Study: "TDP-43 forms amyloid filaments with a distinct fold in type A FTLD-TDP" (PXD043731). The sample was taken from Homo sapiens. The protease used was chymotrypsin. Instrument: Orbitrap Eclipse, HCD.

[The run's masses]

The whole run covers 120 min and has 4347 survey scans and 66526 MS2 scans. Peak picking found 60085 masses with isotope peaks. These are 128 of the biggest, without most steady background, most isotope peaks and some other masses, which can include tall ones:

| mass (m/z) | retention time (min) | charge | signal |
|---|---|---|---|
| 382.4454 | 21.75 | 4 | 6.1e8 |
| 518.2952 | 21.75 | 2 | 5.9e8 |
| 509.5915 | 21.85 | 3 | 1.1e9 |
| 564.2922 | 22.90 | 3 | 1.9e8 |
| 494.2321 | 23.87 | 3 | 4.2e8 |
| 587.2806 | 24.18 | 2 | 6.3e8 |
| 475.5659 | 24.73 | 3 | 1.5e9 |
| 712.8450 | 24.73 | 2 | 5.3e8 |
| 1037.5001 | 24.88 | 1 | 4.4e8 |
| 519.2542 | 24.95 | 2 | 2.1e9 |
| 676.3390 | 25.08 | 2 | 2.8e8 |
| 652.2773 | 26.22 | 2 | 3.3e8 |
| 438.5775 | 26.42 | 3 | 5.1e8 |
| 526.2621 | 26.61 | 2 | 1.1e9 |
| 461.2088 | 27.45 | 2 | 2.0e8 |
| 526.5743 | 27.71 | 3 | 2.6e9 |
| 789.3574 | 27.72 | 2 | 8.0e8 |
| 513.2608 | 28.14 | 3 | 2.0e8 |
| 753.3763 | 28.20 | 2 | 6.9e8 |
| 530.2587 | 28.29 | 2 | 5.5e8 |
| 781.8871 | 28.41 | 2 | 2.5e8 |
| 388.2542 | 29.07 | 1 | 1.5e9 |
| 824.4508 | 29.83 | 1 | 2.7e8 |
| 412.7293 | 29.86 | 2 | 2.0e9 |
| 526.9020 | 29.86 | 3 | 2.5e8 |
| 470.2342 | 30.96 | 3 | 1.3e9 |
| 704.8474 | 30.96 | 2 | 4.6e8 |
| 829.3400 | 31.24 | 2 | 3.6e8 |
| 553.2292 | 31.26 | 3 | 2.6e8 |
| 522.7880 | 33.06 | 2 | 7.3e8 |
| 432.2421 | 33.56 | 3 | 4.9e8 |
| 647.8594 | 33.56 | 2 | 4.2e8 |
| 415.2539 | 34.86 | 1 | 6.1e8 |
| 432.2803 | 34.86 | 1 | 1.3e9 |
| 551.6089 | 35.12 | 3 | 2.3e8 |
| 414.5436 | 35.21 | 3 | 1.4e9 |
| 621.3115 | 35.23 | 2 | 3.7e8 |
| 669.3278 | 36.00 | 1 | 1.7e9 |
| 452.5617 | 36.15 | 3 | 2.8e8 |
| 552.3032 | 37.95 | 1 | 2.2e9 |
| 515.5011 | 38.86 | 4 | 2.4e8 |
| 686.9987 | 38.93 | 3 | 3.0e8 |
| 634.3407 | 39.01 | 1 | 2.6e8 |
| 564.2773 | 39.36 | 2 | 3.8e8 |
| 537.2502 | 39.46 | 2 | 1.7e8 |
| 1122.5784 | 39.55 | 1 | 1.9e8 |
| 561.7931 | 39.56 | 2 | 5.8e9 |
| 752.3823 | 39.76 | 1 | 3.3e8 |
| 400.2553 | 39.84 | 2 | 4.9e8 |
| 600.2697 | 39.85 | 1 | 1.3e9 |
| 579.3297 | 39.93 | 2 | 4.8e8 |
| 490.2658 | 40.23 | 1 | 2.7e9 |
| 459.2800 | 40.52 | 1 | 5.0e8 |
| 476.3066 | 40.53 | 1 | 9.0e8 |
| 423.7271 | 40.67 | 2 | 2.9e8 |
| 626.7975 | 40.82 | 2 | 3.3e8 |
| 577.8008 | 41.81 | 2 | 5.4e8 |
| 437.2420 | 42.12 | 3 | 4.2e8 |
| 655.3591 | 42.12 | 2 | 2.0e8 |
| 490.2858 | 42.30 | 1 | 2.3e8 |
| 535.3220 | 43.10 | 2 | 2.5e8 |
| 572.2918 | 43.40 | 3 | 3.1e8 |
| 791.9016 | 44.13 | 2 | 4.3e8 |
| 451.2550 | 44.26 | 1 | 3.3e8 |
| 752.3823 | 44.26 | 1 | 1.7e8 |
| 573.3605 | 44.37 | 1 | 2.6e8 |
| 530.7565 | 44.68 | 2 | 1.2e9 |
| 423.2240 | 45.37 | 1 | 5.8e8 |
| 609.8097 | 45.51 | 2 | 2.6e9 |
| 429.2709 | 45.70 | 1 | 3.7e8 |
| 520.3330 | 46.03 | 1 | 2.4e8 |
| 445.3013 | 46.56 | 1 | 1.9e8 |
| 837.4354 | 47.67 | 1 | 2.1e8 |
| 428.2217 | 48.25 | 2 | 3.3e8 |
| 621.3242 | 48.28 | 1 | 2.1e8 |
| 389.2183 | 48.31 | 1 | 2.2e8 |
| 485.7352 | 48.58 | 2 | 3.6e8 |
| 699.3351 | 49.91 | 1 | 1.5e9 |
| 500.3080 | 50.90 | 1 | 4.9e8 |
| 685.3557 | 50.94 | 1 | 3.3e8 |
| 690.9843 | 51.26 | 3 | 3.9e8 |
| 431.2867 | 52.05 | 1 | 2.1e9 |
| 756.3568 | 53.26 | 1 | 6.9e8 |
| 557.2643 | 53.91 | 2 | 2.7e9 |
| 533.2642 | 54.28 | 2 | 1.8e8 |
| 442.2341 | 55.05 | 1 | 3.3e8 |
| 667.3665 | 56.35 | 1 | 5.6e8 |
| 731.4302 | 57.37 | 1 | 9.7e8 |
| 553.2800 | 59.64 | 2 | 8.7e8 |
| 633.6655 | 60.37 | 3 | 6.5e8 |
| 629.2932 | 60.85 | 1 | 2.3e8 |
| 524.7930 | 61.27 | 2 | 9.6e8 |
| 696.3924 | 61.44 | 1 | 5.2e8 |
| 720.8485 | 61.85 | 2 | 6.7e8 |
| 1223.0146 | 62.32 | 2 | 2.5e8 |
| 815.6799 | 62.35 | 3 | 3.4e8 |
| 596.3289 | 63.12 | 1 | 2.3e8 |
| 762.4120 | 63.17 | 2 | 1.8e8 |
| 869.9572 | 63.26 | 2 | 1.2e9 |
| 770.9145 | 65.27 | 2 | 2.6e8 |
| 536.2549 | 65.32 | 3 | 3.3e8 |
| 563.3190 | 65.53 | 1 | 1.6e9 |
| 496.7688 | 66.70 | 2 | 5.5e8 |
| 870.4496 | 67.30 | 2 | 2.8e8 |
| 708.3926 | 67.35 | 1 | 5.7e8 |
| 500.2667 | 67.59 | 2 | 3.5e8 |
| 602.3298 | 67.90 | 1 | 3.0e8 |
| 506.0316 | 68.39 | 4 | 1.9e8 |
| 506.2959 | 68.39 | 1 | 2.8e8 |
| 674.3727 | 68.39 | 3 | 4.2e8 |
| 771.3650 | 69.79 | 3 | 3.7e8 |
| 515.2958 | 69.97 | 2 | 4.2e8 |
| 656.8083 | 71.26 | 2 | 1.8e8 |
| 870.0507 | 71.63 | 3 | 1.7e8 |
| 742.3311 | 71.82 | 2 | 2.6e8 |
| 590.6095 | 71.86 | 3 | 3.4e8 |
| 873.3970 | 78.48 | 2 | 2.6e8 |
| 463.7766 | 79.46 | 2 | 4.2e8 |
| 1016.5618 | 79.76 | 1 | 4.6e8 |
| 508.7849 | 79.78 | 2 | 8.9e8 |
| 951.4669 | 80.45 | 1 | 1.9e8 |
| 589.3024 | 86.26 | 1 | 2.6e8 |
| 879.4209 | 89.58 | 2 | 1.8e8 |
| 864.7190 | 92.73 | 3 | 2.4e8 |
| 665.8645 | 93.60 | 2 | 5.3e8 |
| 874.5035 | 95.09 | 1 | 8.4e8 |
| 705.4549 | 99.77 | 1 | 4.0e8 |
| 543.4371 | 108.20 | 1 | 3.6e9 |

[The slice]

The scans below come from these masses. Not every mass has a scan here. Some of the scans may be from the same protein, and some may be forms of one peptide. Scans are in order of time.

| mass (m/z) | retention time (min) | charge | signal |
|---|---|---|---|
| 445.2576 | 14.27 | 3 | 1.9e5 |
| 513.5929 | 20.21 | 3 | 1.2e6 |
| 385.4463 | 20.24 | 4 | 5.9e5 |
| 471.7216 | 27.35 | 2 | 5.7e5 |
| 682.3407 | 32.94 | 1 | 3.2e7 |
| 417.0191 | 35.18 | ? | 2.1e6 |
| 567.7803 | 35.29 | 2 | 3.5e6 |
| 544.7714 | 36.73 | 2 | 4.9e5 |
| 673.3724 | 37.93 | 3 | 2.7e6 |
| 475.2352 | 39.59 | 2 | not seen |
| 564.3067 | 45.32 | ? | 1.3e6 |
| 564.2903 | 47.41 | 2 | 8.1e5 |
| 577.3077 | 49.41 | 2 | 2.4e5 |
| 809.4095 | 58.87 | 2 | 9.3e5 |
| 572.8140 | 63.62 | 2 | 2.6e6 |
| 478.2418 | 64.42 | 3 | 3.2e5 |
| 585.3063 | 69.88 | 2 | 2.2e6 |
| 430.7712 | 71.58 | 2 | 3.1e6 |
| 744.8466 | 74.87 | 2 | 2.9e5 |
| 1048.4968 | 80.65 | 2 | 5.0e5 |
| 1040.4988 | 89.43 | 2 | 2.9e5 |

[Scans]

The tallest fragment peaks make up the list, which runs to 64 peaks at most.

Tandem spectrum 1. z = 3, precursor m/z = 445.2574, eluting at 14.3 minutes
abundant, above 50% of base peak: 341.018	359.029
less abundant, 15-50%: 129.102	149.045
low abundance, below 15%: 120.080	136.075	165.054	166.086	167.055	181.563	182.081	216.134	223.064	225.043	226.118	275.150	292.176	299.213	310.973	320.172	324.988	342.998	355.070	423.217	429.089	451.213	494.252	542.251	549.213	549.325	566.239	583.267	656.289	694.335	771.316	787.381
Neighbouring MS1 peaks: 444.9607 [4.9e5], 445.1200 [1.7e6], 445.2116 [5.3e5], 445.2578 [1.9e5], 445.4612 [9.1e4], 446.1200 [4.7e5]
Interpreted peaks:
| m/z | ion |
|---|---|
| 166.09 | y1 |
| 299.21 | b5++ |
| 549.33 | b10++ |
| 120.08 | imm. F |
Shortlist: {"RKIAKDEGAKAF": "90%"}

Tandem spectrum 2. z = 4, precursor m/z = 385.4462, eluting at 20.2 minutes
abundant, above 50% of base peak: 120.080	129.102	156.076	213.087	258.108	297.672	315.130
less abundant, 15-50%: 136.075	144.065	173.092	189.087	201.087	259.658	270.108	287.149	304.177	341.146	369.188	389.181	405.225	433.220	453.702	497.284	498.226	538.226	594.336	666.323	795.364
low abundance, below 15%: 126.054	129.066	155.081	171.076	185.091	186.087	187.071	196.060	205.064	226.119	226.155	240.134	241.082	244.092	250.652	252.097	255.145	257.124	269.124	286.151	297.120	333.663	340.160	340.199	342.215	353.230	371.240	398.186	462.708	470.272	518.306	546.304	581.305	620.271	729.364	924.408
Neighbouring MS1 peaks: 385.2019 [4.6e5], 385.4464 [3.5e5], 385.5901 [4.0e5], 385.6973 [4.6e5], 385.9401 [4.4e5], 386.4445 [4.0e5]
Interpreted peaks:
| m/z | ion |
|---|---|
| 156.08 | y1 |
| 255.15 | y2 |
| 369.19 | y3 |
| 497.28 | y4 |
| 594.34 | y5 |
| 297.67 | y5++ |
| 620.27 | b6 |
| 270.11 | b3-H2O |
| 189.09 | a2 |
| 340.20 | int. PKN |
| 342.22 | int. KNV |
Shortlist: {"DTAKGM[+15.9949]LPDPKNVH": "90%"}

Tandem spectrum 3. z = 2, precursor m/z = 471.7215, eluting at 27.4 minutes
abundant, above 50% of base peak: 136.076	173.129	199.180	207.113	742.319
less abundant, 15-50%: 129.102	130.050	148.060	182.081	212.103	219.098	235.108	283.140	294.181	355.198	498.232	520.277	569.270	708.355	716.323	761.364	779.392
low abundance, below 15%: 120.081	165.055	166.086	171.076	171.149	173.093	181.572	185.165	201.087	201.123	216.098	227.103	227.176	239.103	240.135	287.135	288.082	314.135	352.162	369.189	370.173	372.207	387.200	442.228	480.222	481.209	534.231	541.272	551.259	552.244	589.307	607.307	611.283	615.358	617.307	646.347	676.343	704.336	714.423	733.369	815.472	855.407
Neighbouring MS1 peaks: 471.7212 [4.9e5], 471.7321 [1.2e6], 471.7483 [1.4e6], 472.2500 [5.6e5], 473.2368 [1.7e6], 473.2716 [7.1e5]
Interpreted peaks:
| m/z | ion |
|---|---|
| 182.08 | y1 |
| 239.10 | y2 |
| 611.28 | y5 |
| 742.32 | y6 |
| 855.41 | y7 |
| 201.12 | b2 |
| 617.31 | b5 |
| 704.34 | b6 |
| 761.36 | b7 |
| 173.13 | a2 |
| 676.34 | a6 |
| 733.37 | a7 |
| 136.08 | imm. Y |
Shortlist: {"SLMRESGY": "99%"}

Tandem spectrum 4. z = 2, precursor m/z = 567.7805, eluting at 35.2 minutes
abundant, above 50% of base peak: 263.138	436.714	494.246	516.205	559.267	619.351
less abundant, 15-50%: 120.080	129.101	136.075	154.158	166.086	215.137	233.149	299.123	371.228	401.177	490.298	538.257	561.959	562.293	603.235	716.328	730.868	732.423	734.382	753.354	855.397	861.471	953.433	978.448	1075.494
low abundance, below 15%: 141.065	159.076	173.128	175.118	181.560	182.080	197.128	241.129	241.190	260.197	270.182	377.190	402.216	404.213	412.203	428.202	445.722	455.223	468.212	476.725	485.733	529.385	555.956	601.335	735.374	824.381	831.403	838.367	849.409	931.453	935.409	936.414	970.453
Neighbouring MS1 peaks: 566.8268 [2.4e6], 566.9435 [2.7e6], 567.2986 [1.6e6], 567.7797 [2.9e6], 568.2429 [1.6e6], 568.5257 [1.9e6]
Interpreted peaks:
| m/z | ion |
|---|---|
| 166.09 | y1 |
| 263.14 | y2 |
| 619.35 | y5 |
| 734.38 | y6 |
| 849.41 | y7 |
| 978.45 | y8 |
| 401.18 | b3 |
| 516.21 | b4 |
| 603.24 | b5 |
| 436.71 | b7++ |
| 402.22 | y3-NH3 |
| 831.40 | y7-H2O |
| 855.40 | b7-NH3 |
| 428.20 | b7-NH3++ |
| 476.73 | b8-NH3++ |
| 559.27 | precursor-NH3++ |
| 120.08 | imm. F |
Shortlist: {"REDDSIRPF": "99%"}

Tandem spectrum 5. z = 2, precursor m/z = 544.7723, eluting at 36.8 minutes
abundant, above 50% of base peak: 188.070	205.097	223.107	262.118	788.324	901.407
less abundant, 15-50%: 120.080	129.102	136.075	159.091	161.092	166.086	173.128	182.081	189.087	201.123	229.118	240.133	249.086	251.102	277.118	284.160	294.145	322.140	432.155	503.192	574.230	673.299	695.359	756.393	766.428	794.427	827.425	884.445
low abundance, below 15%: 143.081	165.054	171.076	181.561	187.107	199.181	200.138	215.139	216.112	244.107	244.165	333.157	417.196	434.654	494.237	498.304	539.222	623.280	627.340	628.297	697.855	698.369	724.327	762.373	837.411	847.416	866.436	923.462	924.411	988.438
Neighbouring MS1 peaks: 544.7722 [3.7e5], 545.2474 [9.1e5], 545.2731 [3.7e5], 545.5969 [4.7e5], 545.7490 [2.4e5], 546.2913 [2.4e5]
Interpreted peaks:
| m/z | ion |
|---|---|
| 205.10 | y1 |
| 262.12 | y2 |
| 333.16 | y3 |
| 200.14 | b2 |
| 498.30 | b5 |
| 627.34 | b6 |
| 756.39 | b7 |
| 827.43 | b8 |
| 884.45 | b9 |
| 244.11 | y2-H2O |
| 240.13 | b3-NH3 |
| 866.44 | b9-H2O |
| 159.09 | imm. W |
Shortlist: {"AKGQIEEAGW": "99%"}

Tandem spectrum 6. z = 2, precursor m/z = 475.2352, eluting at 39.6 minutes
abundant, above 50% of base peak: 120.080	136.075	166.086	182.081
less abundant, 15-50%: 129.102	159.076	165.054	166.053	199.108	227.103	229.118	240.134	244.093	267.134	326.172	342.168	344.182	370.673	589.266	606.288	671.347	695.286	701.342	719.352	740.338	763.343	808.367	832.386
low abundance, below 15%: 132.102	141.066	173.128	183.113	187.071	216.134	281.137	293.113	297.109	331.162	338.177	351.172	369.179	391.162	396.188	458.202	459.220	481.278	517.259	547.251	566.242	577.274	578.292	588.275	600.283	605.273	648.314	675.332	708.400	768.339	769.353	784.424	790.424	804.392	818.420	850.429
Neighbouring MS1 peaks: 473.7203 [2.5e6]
Interpreted peaks:
| m/z | ion |
|---|---|
| 344.18 | y3 |
| 216.13 | b2 |
| 331.16 | b3 |
| 459.22 | b4 |
| 606.29 | b5 |
| 832.39 | b7 |
| 229.12 | y2-H2O |
| 326.17 | y3-H2O |
| 199.11 | b2-NH3 |
| 588.28 | b5-H2O |
| 589.27 | b5-NH3 |
| 578.29 | a5 |
| 804.39 | a7 |
| 391.16 | int. DQF |
| 120.08 | imm. F |
Shortlist: {"SKDQFPEV": "99%"}

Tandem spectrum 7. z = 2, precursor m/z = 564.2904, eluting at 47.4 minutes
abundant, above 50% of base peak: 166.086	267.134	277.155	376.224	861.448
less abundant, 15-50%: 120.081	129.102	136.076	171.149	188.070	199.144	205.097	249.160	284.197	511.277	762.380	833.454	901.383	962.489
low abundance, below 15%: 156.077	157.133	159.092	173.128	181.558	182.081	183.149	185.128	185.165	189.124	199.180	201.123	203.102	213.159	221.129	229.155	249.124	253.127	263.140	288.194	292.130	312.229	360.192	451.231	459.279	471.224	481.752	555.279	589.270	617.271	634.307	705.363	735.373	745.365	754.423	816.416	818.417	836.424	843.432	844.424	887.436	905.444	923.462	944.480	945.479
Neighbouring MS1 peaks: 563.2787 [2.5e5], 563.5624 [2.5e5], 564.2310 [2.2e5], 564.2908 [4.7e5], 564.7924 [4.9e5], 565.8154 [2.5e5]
Interpreted peaks:
| m/z | ion |
|---|---|
| 166.09 | y1 |
| 267.13 | y2 |
| 705.36 | b6 |
| 762.38 | b7 |
| 861.45 | b8 |
| 962.49 | b9 |
| 481.75 | b9++ |
| 249.12 | y2-H2O |
| 843.43 | b8-H2O |
| 844.42 | b8-NH3 |
| 944.48 | b9-H2O |
| 945.48 | b9-NH3 |
| 833.45 | a8 |
| 555.28 | precursor-H2O++ |
| 120.08 | imm. F |
| 136.08 | imm. Y |
Shortlist: {"KVYNEAGVTF": "99%"}

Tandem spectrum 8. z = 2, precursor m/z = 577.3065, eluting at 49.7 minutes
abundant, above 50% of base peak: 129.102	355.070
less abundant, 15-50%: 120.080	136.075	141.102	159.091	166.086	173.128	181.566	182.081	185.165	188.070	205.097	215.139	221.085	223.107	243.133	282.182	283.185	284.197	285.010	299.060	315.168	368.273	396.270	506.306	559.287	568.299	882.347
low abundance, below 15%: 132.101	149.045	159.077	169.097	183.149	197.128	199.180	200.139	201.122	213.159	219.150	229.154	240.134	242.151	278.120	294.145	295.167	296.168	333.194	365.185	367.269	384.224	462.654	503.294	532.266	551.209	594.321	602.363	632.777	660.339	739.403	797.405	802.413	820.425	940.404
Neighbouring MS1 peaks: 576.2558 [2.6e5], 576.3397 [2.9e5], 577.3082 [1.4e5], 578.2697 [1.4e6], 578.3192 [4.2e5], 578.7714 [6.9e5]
Interpreted peaks:
| m/z | ion |
|---|---|
| 205.10 | y1 |
| 333.19 | y2 |
| 559.29 | y4 |
| 660.34 | y5 |
| 797.41 | y6 |
| 243.13 | b2 |
| 594.32 | b5 |
| 820.43 | b7 |
| 802.41 | b7-H2O |
| 215.14 | a2 |
| 568.30 | precursor-NH3++ |
| 159.09 | imm. W |
Shortlist: {"ELLHTPEKW selected as M+1": "95%"}

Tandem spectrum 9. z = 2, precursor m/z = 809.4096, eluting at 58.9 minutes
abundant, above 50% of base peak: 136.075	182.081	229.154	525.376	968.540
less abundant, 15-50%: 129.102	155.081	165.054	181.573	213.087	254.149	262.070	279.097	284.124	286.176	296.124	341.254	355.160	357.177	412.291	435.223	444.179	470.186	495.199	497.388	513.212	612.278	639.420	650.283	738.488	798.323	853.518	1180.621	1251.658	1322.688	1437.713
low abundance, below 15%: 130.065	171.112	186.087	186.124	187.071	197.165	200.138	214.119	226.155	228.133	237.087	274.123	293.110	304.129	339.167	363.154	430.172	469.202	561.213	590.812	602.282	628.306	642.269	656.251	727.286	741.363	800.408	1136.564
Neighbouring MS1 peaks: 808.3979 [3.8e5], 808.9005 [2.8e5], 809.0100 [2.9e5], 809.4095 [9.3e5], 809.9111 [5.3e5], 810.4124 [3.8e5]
Interpreted peaks:
| m/z | ion |
|---|---|
| 182.08 | y1 |
| 296.12 | y2 |
| 650.28 | y6 |
| 341.25 | b3 |
| 412.29 | b4 |
| 525.38 | b5 |
| 639.42 | b6 |
| 738.49 | b7 |
| 853.52 | b8 |
| 968.54 | b9 |
| 1180.62 | b11 |
| 590.81 | b11++ |
| 1251.66 | b12 |
| 1322.69 | b13 |
| 279.10 | y2-NH3 |
| 800.41 | precursor-H2O++ |
| 186.09 | int. AN |
| 186.12 | int. NV-CO |
| 187.07 | int. DA |
| 200.14 | int. IN-CO |
| 213.09 | int. DP |
| 214.12 | int. NV |
| 228.13 | int. IN |
| 284.12 | int. PDA |
| 355.16 | int. PDAA |
| 469.20 | int. PDAAN |
| 136.08 | imm. Y |
Shortlist: {"KVIAINVDDPDAANY": "99%"}

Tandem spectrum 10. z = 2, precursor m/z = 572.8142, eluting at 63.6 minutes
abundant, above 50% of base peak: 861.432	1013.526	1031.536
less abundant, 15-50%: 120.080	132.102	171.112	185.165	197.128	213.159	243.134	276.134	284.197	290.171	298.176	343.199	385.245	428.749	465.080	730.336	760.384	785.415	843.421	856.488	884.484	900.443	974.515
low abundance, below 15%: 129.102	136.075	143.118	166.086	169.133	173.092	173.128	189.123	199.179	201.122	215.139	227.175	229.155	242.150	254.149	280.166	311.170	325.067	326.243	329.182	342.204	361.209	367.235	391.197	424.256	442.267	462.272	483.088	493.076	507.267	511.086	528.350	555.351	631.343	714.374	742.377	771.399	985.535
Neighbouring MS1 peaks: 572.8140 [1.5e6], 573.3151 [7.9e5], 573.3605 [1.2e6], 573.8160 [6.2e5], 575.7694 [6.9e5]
Interpreted peaks:
| m/z | ion |
|---|---|
| 132.10 | y1 |
| 631.34 | y5 |
| 760.38 | y6 |
| 861.43 | y7 |
| 974.52 | y8 |
| 1031.54 | y9 |
| 171.11 | b2 |
| 284.20 | b3 |
| 385.25 | b4 |
| 785.42 | b7 |
| 884.48 | b8 |
| 1013.53 | b9 |
| 507.27 | b9++ |
| 243.13 | y2-H2O |
| 342.20 | y3-H2O |
| 742.38 | y6-H2O |
| 843.42 | y7-H2O |
| 367.24 | b4-H2O |
| 143.12 | a2 |
| 856.49 | a8 |
| 985.54 | a9 |
| 197.13 | int. LT-H2O |
| 215.14 | int. LT |
Shortlist: {"LGLTERDVEL": "99%"}

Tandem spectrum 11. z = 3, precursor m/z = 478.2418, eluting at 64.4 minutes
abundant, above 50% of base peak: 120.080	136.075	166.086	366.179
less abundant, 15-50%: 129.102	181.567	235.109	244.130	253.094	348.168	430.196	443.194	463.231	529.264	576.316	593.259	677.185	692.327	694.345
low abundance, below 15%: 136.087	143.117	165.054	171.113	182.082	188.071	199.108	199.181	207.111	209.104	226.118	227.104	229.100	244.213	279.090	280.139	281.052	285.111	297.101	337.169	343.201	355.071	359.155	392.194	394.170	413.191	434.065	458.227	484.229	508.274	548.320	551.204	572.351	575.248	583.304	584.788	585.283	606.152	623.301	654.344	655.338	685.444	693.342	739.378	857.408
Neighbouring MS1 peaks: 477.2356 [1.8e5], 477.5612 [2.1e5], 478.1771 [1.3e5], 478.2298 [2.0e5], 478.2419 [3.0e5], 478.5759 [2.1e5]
Interpreted peaks:
| m/z | ion |
|---|---|
| 166.09 | y1 |
| 508.27 | y4 |
| 623.30 | y5 |
| 694.35 | y6 |
| 857.41 | y7 |
| 253.09 | b2 |
| 366.18 | b3 |
| 463.23 | b4 |
| 576.32 | b5 |
| 739.38 | b6 |
| 584.79 | b10++ |
| 348.17 | b3-H2O |
| 548.32 | a5 |
| 207.11 | int. YA-CO |
| 235.11 | int. YA |
| 244.13 | int. DK |
| 359.16 | int. DKD |
| 430.20 | int. ADKD |
| 458.23 | int. DKDV |
| 120.08 | imm. F |
| 136.08 | imm. Y |
Shortlist: {"HDIPIYADKDVF": "99%"}

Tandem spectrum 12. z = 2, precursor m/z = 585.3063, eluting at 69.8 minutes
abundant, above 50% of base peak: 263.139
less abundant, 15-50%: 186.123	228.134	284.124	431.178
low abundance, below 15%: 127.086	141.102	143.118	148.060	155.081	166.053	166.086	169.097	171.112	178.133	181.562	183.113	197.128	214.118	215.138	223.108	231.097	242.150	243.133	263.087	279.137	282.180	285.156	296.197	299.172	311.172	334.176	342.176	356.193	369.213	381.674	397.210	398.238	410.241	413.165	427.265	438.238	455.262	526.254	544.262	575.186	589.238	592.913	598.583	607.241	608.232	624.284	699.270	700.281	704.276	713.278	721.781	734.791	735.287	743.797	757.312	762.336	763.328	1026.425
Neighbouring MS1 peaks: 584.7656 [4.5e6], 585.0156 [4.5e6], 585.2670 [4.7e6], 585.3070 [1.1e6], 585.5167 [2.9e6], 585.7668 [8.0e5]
Interpreted peaks:
| m/z | ion |
|---|---|
| 148.06 | y1 |
| 263.09 | y2 |
| 431.18 | y4 |
| 544.26 | y5 |
| 171.11 | b2 |
| 299.17 | b3 |
| 398.24 | b4 |
| 413.17 | y4-H2O |
| 526.25 | y5-H2O |
| 143.12 | a2 |
Shortlist: {"GLQVVELPADE": "99%"}

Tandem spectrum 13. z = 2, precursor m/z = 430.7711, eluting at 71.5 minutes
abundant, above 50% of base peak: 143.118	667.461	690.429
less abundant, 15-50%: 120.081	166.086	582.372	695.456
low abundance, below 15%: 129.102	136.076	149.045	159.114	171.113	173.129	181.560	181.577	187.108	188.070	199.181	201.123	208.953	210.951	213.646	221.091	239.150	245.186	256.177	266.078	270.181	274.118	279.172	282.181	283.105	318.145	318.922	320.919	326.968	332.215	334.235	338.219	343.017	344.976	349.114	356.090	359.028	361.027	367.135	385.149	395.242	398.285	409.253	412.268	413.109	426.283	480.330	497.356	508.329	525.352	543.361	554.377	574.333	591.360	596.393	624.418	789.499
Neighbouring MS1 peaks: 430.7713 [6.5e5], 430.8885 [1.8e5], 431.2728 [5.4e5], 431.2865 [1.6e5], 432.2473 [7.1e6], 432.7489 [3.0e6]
Interpreted peaks:
| m/z | ion |
|---|---|
| 166.09 | y1 |
| 279.17 | y2 |
| 591.36 | y5 |
| 690.43 | y6 |
| 789.50 | y7 |
| 171.11 | b2 |
| 270.18 | b3 |
| 426.28 | b4 |
| 213.65 | b4++ |
| 525.35 | b5 |
| 582.37 | b6 |
| 695.46 | b7 |
| 574.33 | y5-NH3 |
| 409.25 | b4-NH3 |
| 508.33 | b5-NH3 |
| 143.12 | a2 |
| 398.29 | a4 |
| 497.36 | a5 |
| 554.38 | a6 |
| 667.46 | a7 |
| 256.18 | int. VR |
| 412.27 | int. VRVG |
| 120.08 | imm. F |
Shortlist: {"AVVRVGIF": "99%"}

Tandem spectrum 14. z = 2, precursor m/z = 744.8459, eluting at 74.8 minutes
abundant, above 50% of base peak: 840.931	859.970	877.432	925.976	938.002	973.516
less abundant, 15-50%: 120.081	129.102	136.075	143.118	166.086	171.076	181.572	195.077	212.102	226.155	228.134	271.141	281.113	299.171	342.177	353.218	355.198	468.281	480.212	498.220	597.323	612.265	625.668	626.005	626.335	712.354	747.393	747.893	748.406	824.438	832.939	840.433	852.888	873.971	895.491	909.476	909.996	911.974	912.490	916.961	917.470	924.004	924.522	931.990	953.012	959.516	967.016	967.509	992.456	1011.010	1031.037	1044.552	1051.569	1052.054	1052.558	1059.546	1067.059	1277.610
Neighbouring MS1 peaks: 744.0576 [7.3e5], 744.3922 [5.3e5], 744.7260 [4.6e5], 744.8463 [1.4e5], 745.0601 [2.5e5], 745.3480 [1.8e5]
Interpreted peaks:
| m/z | ion |
|---|---|
| 166.09 | y1 |
| 281.11 | y2 |
| 877.43 | y7 |
| 992.46 | y8 |
| 1277.61 | y11 |
| 212.10 | b2 |
| 612.27 | b6 |
| 195.08 | b2-NH3 |
| 480.21 | b5-NH3 |
| 120.08 | imm. F |
Shortlist: {"NPDGIDPKELEDF": "90%"}

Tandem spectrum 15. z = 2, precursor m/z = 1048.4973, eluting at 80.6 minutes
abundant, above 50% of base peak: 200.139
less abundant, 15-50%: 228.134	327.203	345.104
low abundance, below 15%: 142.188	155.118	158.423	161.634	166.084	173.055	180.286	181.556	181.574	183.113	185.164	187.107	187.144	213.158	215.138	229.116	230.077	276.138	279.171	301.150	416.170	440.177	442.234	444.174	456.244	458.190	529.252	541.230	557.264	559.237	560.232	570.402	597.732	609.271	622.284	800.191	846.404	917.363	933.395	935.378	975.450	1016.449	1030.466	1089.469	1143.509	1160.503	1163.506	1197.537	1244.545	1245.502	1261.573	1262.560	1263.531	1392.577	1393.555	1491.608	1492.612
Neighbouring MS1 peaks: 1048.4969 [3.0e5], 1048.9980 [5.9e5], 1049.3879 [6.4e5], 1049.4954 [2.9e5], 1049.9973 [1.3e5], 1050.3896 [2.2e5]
Interpreted peaks:
| m/z | ion |
|---|---|
| 166.08 | y1 |
| 279.17 | y2 |
| 228.13 | b2 |
| 327.20 | b3 |
| 456.24 | b4 |
| 846.40 | b7 |
| 975.45 | b8 |
| 1089.47 | b9 |
| 1261.57 | b11 |
| 1143.51 | b10-NH3 |
| 1244.55 | b11-NH3 |
| 622.28 | b11-H2O++ |
| 200.14 | a2 |
| 173.06 | int. DG |
| 185.16 | int. IV-CO |
| 187.14 | int. TL-CO |
| 213.16 | int. IV |
| 215.14 | int. TL |
| 229.12 | int. VE |
| 230.08 | int. DGG |
| 276.14 | int. M[+15.9949]K |
| 345.10 | int. DGGD |
Shortlist: {"NIVEM[+15.9949]KDENATLDGGDVLF": "99%"}

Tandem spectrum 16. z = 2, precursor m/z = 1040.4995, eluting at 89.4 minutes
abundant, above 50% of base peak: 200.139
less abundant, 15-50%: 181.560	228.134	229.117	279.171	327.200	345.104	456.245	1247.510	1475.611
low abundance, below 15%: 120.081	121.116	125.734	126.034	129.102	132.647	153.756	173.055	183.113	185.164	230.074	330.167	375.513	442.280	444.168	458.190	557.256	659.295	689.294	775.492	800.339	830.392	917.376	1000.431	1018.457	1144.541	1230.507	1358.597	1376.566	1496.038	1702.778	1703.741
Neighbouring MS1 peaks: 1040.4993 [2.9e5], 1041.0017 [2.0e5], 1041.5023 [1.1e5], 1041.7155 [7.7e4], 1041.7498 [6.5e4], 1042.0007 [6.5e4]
Against scan 15, this peptide measures about 16.00 Da lighter. Shared peaks include that scan's b2, b3, b4 and y2. Shifted by that mass: scan 15's b7 to 830.39.
Interpreted peaks:
| m/z | ion |
|---|---|
| 279.17 | y2 |
| 228.13 | b2 |
| 327.20 | b3 |
| 456.25 | b4 |
| 830.39 | b7 |
| 1144.54 | b10 |
| 1702.78 | b16 |
| 200.14 | a2 |
| 173.06 | int. DG |
| 229.12 | int. VE |
| 330.17 | int. TLD |
| 345.10 | int. DGGD |
| 120.08 | imm. F |
Shortlist: {"NIVEMKDENATLDGGDVLF": "90%"}

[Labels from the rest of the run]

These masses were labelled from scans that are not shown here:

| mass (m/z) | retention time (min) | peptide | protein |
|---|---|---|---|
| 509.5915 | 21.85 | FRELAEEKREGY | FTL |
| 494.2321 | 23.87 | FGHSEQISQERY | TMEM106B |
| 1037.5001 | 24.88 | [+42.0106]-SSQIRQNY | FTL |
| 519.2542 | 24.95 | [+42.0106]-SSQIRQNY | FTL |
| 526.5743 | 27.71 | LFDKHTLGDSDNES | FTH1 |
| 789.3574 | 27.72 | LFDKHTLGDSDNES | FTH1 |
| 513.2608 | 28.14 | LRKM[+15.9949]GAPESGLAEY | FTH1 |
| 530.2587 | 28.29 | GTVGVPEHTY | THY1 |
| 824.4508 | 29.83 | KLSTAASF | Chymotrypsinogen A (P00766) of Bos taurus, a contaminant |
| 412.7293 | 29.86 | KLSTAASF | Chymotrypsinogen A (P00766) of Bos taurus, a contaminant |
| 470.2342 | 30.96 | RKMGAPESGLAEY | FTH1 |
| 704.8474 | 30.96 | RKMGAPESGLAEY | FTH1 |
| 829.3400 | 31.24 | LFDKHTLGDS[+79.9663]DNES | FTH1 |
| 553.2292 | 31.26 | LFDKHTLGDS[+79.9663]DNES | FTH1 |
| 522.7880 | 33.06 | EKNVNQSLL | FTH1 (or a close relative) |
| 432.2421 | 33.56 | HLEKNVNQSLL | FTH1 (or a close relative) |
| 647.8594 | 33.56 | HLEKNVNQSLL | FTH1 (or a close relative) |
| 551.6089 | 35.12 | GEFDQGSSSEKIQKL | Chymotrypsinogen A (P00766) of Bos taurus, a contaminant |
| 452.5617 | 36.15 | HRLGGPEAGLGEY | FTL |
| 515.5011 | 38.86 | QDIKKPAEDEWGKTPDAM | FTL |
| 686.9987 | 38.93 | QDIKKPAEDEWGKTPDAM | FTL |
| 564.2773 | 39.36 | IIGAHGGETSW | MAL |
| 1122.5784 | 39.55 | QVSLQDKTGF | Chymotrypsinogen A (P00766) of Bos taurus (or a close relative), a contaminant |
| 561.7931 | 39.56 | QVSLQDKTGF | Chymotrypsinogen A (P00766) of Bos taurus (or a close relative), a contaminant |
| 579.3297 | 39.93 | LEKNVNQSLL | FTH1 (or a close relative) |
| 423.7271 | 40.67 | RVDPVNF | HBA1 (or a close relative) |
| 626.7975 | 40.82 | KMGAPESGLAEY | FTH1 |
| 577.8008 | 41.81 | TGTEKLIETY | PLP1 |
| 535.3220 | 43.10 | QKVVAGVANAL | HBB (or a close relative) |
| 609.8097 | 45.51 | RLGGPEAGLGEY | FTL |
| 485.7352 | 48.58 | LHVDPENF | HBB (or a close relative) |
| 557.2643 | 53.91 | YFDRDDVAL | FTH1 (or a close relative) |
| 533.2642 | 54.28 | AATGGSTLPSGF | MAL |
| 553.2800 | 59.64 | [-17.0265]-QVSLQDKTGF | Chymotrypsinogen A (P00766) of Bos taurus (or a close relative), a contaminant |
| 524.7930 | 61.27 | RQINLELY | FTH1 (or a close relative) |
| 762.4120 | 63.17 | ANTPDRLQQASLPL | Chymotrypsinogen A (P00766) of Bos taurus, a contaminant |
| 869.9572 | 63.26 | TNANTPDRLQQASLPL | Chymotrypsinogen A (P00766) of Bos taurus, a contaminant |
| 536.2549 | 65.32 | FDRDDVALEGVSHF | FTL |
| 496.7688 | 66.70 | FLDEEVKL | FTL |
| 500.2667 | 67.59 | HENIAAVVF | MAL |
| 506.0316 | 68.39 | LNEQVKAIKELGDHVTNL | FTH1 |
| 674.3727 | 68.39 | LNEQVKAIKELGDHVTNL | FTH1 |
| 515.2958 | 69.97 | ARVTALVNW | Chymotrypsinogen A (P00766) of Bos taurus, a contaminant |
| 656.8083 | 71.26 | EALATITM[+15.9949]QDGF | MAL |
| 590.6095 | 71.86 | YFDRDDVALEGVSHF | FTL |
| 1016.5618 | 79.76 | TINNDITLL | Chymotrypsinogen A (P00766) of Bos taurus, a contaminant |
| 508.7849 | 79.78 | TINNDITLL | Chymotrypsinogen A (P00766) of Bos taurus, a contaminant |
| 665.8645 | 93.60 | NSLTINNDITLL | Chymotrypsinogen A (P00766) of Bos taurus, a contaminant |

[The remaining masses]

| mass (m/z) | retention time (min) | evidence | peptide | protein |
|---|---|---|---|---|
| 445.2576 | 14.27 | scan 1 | RKIAKDEGAKAF | SLC25A4 |
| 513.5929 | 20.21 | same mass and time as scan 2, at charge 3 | DTAKGM[+15.9949]LPDPKNVH | SLC25A4 |
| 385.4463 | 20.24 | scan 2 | DTAKGM[+15.9949]LPDPKNVH | SLC25A4 |
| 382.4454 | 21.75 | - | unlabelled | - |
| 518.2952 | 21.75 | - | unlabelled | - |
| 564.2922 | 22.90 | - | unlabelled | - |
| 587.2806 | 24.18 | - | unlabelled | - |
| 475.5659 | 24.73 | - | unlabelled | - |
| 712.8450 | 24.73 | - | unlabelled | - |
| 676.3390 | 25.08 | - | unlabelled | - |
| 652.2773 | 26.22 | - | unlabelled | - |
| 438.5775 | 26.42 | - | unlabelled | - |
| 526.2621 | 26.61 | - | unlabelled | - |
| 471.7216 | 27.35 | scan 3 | SLMRESGY | EPHX1 |
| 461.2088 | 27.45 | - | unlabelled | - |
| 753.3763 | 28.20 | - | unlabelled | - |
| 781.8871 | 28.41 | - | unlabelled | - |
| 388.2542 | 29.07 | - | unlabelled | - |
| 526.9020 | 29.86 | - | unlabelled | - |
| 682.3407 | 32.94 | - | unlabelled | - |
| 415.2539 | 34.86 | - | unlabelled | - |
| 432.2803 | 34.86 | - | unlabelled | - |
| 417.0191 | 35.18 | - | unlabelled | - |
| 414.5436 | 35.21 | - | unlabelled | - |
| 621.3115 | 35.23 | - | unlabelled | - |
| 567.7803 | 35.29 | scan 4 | REDDSIRPF | EPHX1 |
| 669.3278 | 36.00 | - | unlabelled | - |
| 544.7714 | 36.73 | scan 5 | AKGQIEEAGW | PFKM |
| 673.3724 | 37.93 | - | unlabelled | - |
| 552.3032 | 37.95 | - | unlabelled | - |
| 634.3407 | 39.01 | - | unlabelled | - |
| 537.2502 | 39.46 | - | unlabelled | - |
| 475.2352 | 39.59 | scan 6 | SKDQFPEV | RHOA (or a close relative) |
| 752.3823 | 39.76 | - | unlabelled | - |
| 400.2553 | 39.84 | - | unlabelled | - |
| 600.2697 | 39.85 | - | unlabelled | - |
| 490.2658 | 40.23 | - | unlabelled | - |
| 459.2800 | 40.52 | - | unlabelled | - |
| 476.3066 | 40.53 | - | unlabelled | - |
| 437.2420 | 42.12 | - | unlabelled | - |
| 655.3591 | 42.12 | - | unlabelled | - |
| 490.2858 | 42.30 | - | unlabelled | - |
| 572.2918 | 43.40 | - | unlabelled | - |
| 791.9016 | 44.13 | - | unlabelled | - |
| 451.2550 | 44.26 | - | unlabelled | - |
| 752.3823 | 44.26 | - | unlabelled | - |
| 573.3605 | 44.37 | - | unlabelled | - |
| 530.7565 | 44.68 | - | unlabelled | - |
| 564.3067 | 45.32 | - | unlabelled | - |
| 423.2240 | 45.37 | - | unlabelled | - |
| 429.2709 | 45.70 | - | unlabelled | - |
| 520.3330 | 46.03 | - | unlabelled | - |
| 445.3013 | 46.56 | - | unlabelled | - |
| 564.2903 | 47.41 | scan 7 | KVYNEAGVTF | GLUD1 |
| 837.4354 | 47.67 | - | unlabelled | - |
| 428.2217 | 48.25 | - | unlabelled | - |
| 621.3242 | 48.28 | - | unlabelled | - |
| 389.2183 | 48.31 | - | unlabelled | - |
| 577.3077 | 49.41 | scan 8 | ELLHTPEKW selected as M+1 | EPHX1 |
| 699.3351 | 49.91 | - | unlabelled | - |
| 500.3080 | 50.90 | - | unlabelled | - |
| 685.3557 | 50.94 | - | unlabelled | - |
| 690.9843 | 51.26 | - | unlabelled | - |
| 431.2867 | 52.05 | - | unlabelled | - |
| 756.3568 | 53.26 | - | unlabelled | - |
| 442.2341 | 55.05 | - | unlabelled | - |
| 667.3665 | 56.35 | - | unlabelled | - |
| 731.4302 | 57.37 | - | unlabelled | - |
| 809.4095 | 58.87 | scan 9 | KVIAINVDDPDAANY | PPA1 |
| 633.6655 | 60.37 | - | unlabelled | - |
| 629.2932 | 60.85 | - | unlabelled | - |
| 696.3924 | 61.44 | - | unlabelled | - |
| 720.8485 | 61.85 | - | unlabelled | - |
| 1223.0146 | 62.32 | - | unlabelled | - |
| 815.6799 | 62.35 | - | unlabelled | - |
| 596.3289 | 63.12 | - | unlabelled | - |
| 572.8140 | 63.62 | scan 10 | LGLTERDVEL | EPHX1 |
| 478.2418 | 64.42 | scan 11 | HDIPIYADKDVF | PPA1 |
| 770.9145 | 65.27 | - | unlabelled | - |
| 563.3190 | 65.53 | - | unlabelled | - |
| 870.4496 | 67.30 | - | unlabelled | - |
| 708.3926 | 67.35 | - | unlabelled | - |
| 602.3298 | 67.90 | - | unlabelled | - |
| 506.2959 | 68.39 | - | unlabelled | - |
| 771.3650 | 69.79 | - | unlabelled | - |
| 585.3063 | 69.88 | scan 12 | GLQVVELPADE | DDAH1 |
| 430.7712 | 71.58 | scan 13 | AVVRVGIF | PFKM |
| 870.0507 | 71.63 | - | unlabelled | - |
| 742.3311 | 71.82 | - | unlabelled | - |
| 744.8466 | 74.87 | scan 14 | NPDGIDPKELEDF | GLUD1 (or a close relative) |
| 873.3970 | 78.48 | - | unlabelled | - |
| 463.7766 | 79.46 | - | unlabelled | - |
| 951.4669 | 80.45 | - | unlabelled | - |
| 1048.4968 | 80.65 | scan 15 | NIVEM[+15.9949]KDENATLDGGDVLF | DDAH1 |
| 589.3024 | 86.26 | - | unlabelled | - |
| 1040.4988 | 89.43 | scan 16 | NIVEMKDENATLDGGDVLF | DDAH1 |
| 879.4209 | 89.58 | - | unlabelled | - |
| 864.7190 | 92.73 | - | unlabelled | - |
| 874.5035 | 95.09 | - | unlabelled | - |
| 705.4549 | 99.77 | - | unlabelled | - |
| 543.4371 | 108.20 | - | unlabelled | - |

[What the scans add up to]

- Scans 1 and 2: 2 peptides of ADP/ATP translocase 1 (SLC25A4, P12235). These scans cover residues 196-209 and 259-270 of its 298 residues.
- Scans 3, 4, 8 and 10: 4 peptides of Epoxide hydrolase 1 (EPHX1, P07099). These scans cover residues 43-51, 272-281, 292-299 and 404-412 of its 455 residues.
- Scans 5 and 13: 2 peptides of ATP-dependent 6-phosphofructokinase, muscle type (PFKM, P08237). These scans cover residues 36-43 and 444-453 of its 780 residues.
- Scans 7 and 14: 2 peptides of Glutamate dehydrogenase 1, mitochondrial (GLUD1, P00367). These scans cover residues 339-351 and 548-557 of its 558 residues. 1 of the peptides could also come from a close relative.
- Scans 9 and 11: 2 peptides of Inorganic pyrophosphatase (PPA1, Q15181). These scans cover residues 33-44 and 155-169 of its 289 residues.
- Scans 12, 15 and 16: 2 peptides of N(G),N(G)-dimethylarginine dimethylaminohydrolase 1 (DDAH1, O94760). These scans cover residues 59-69 and 115-133 of its 285 residues.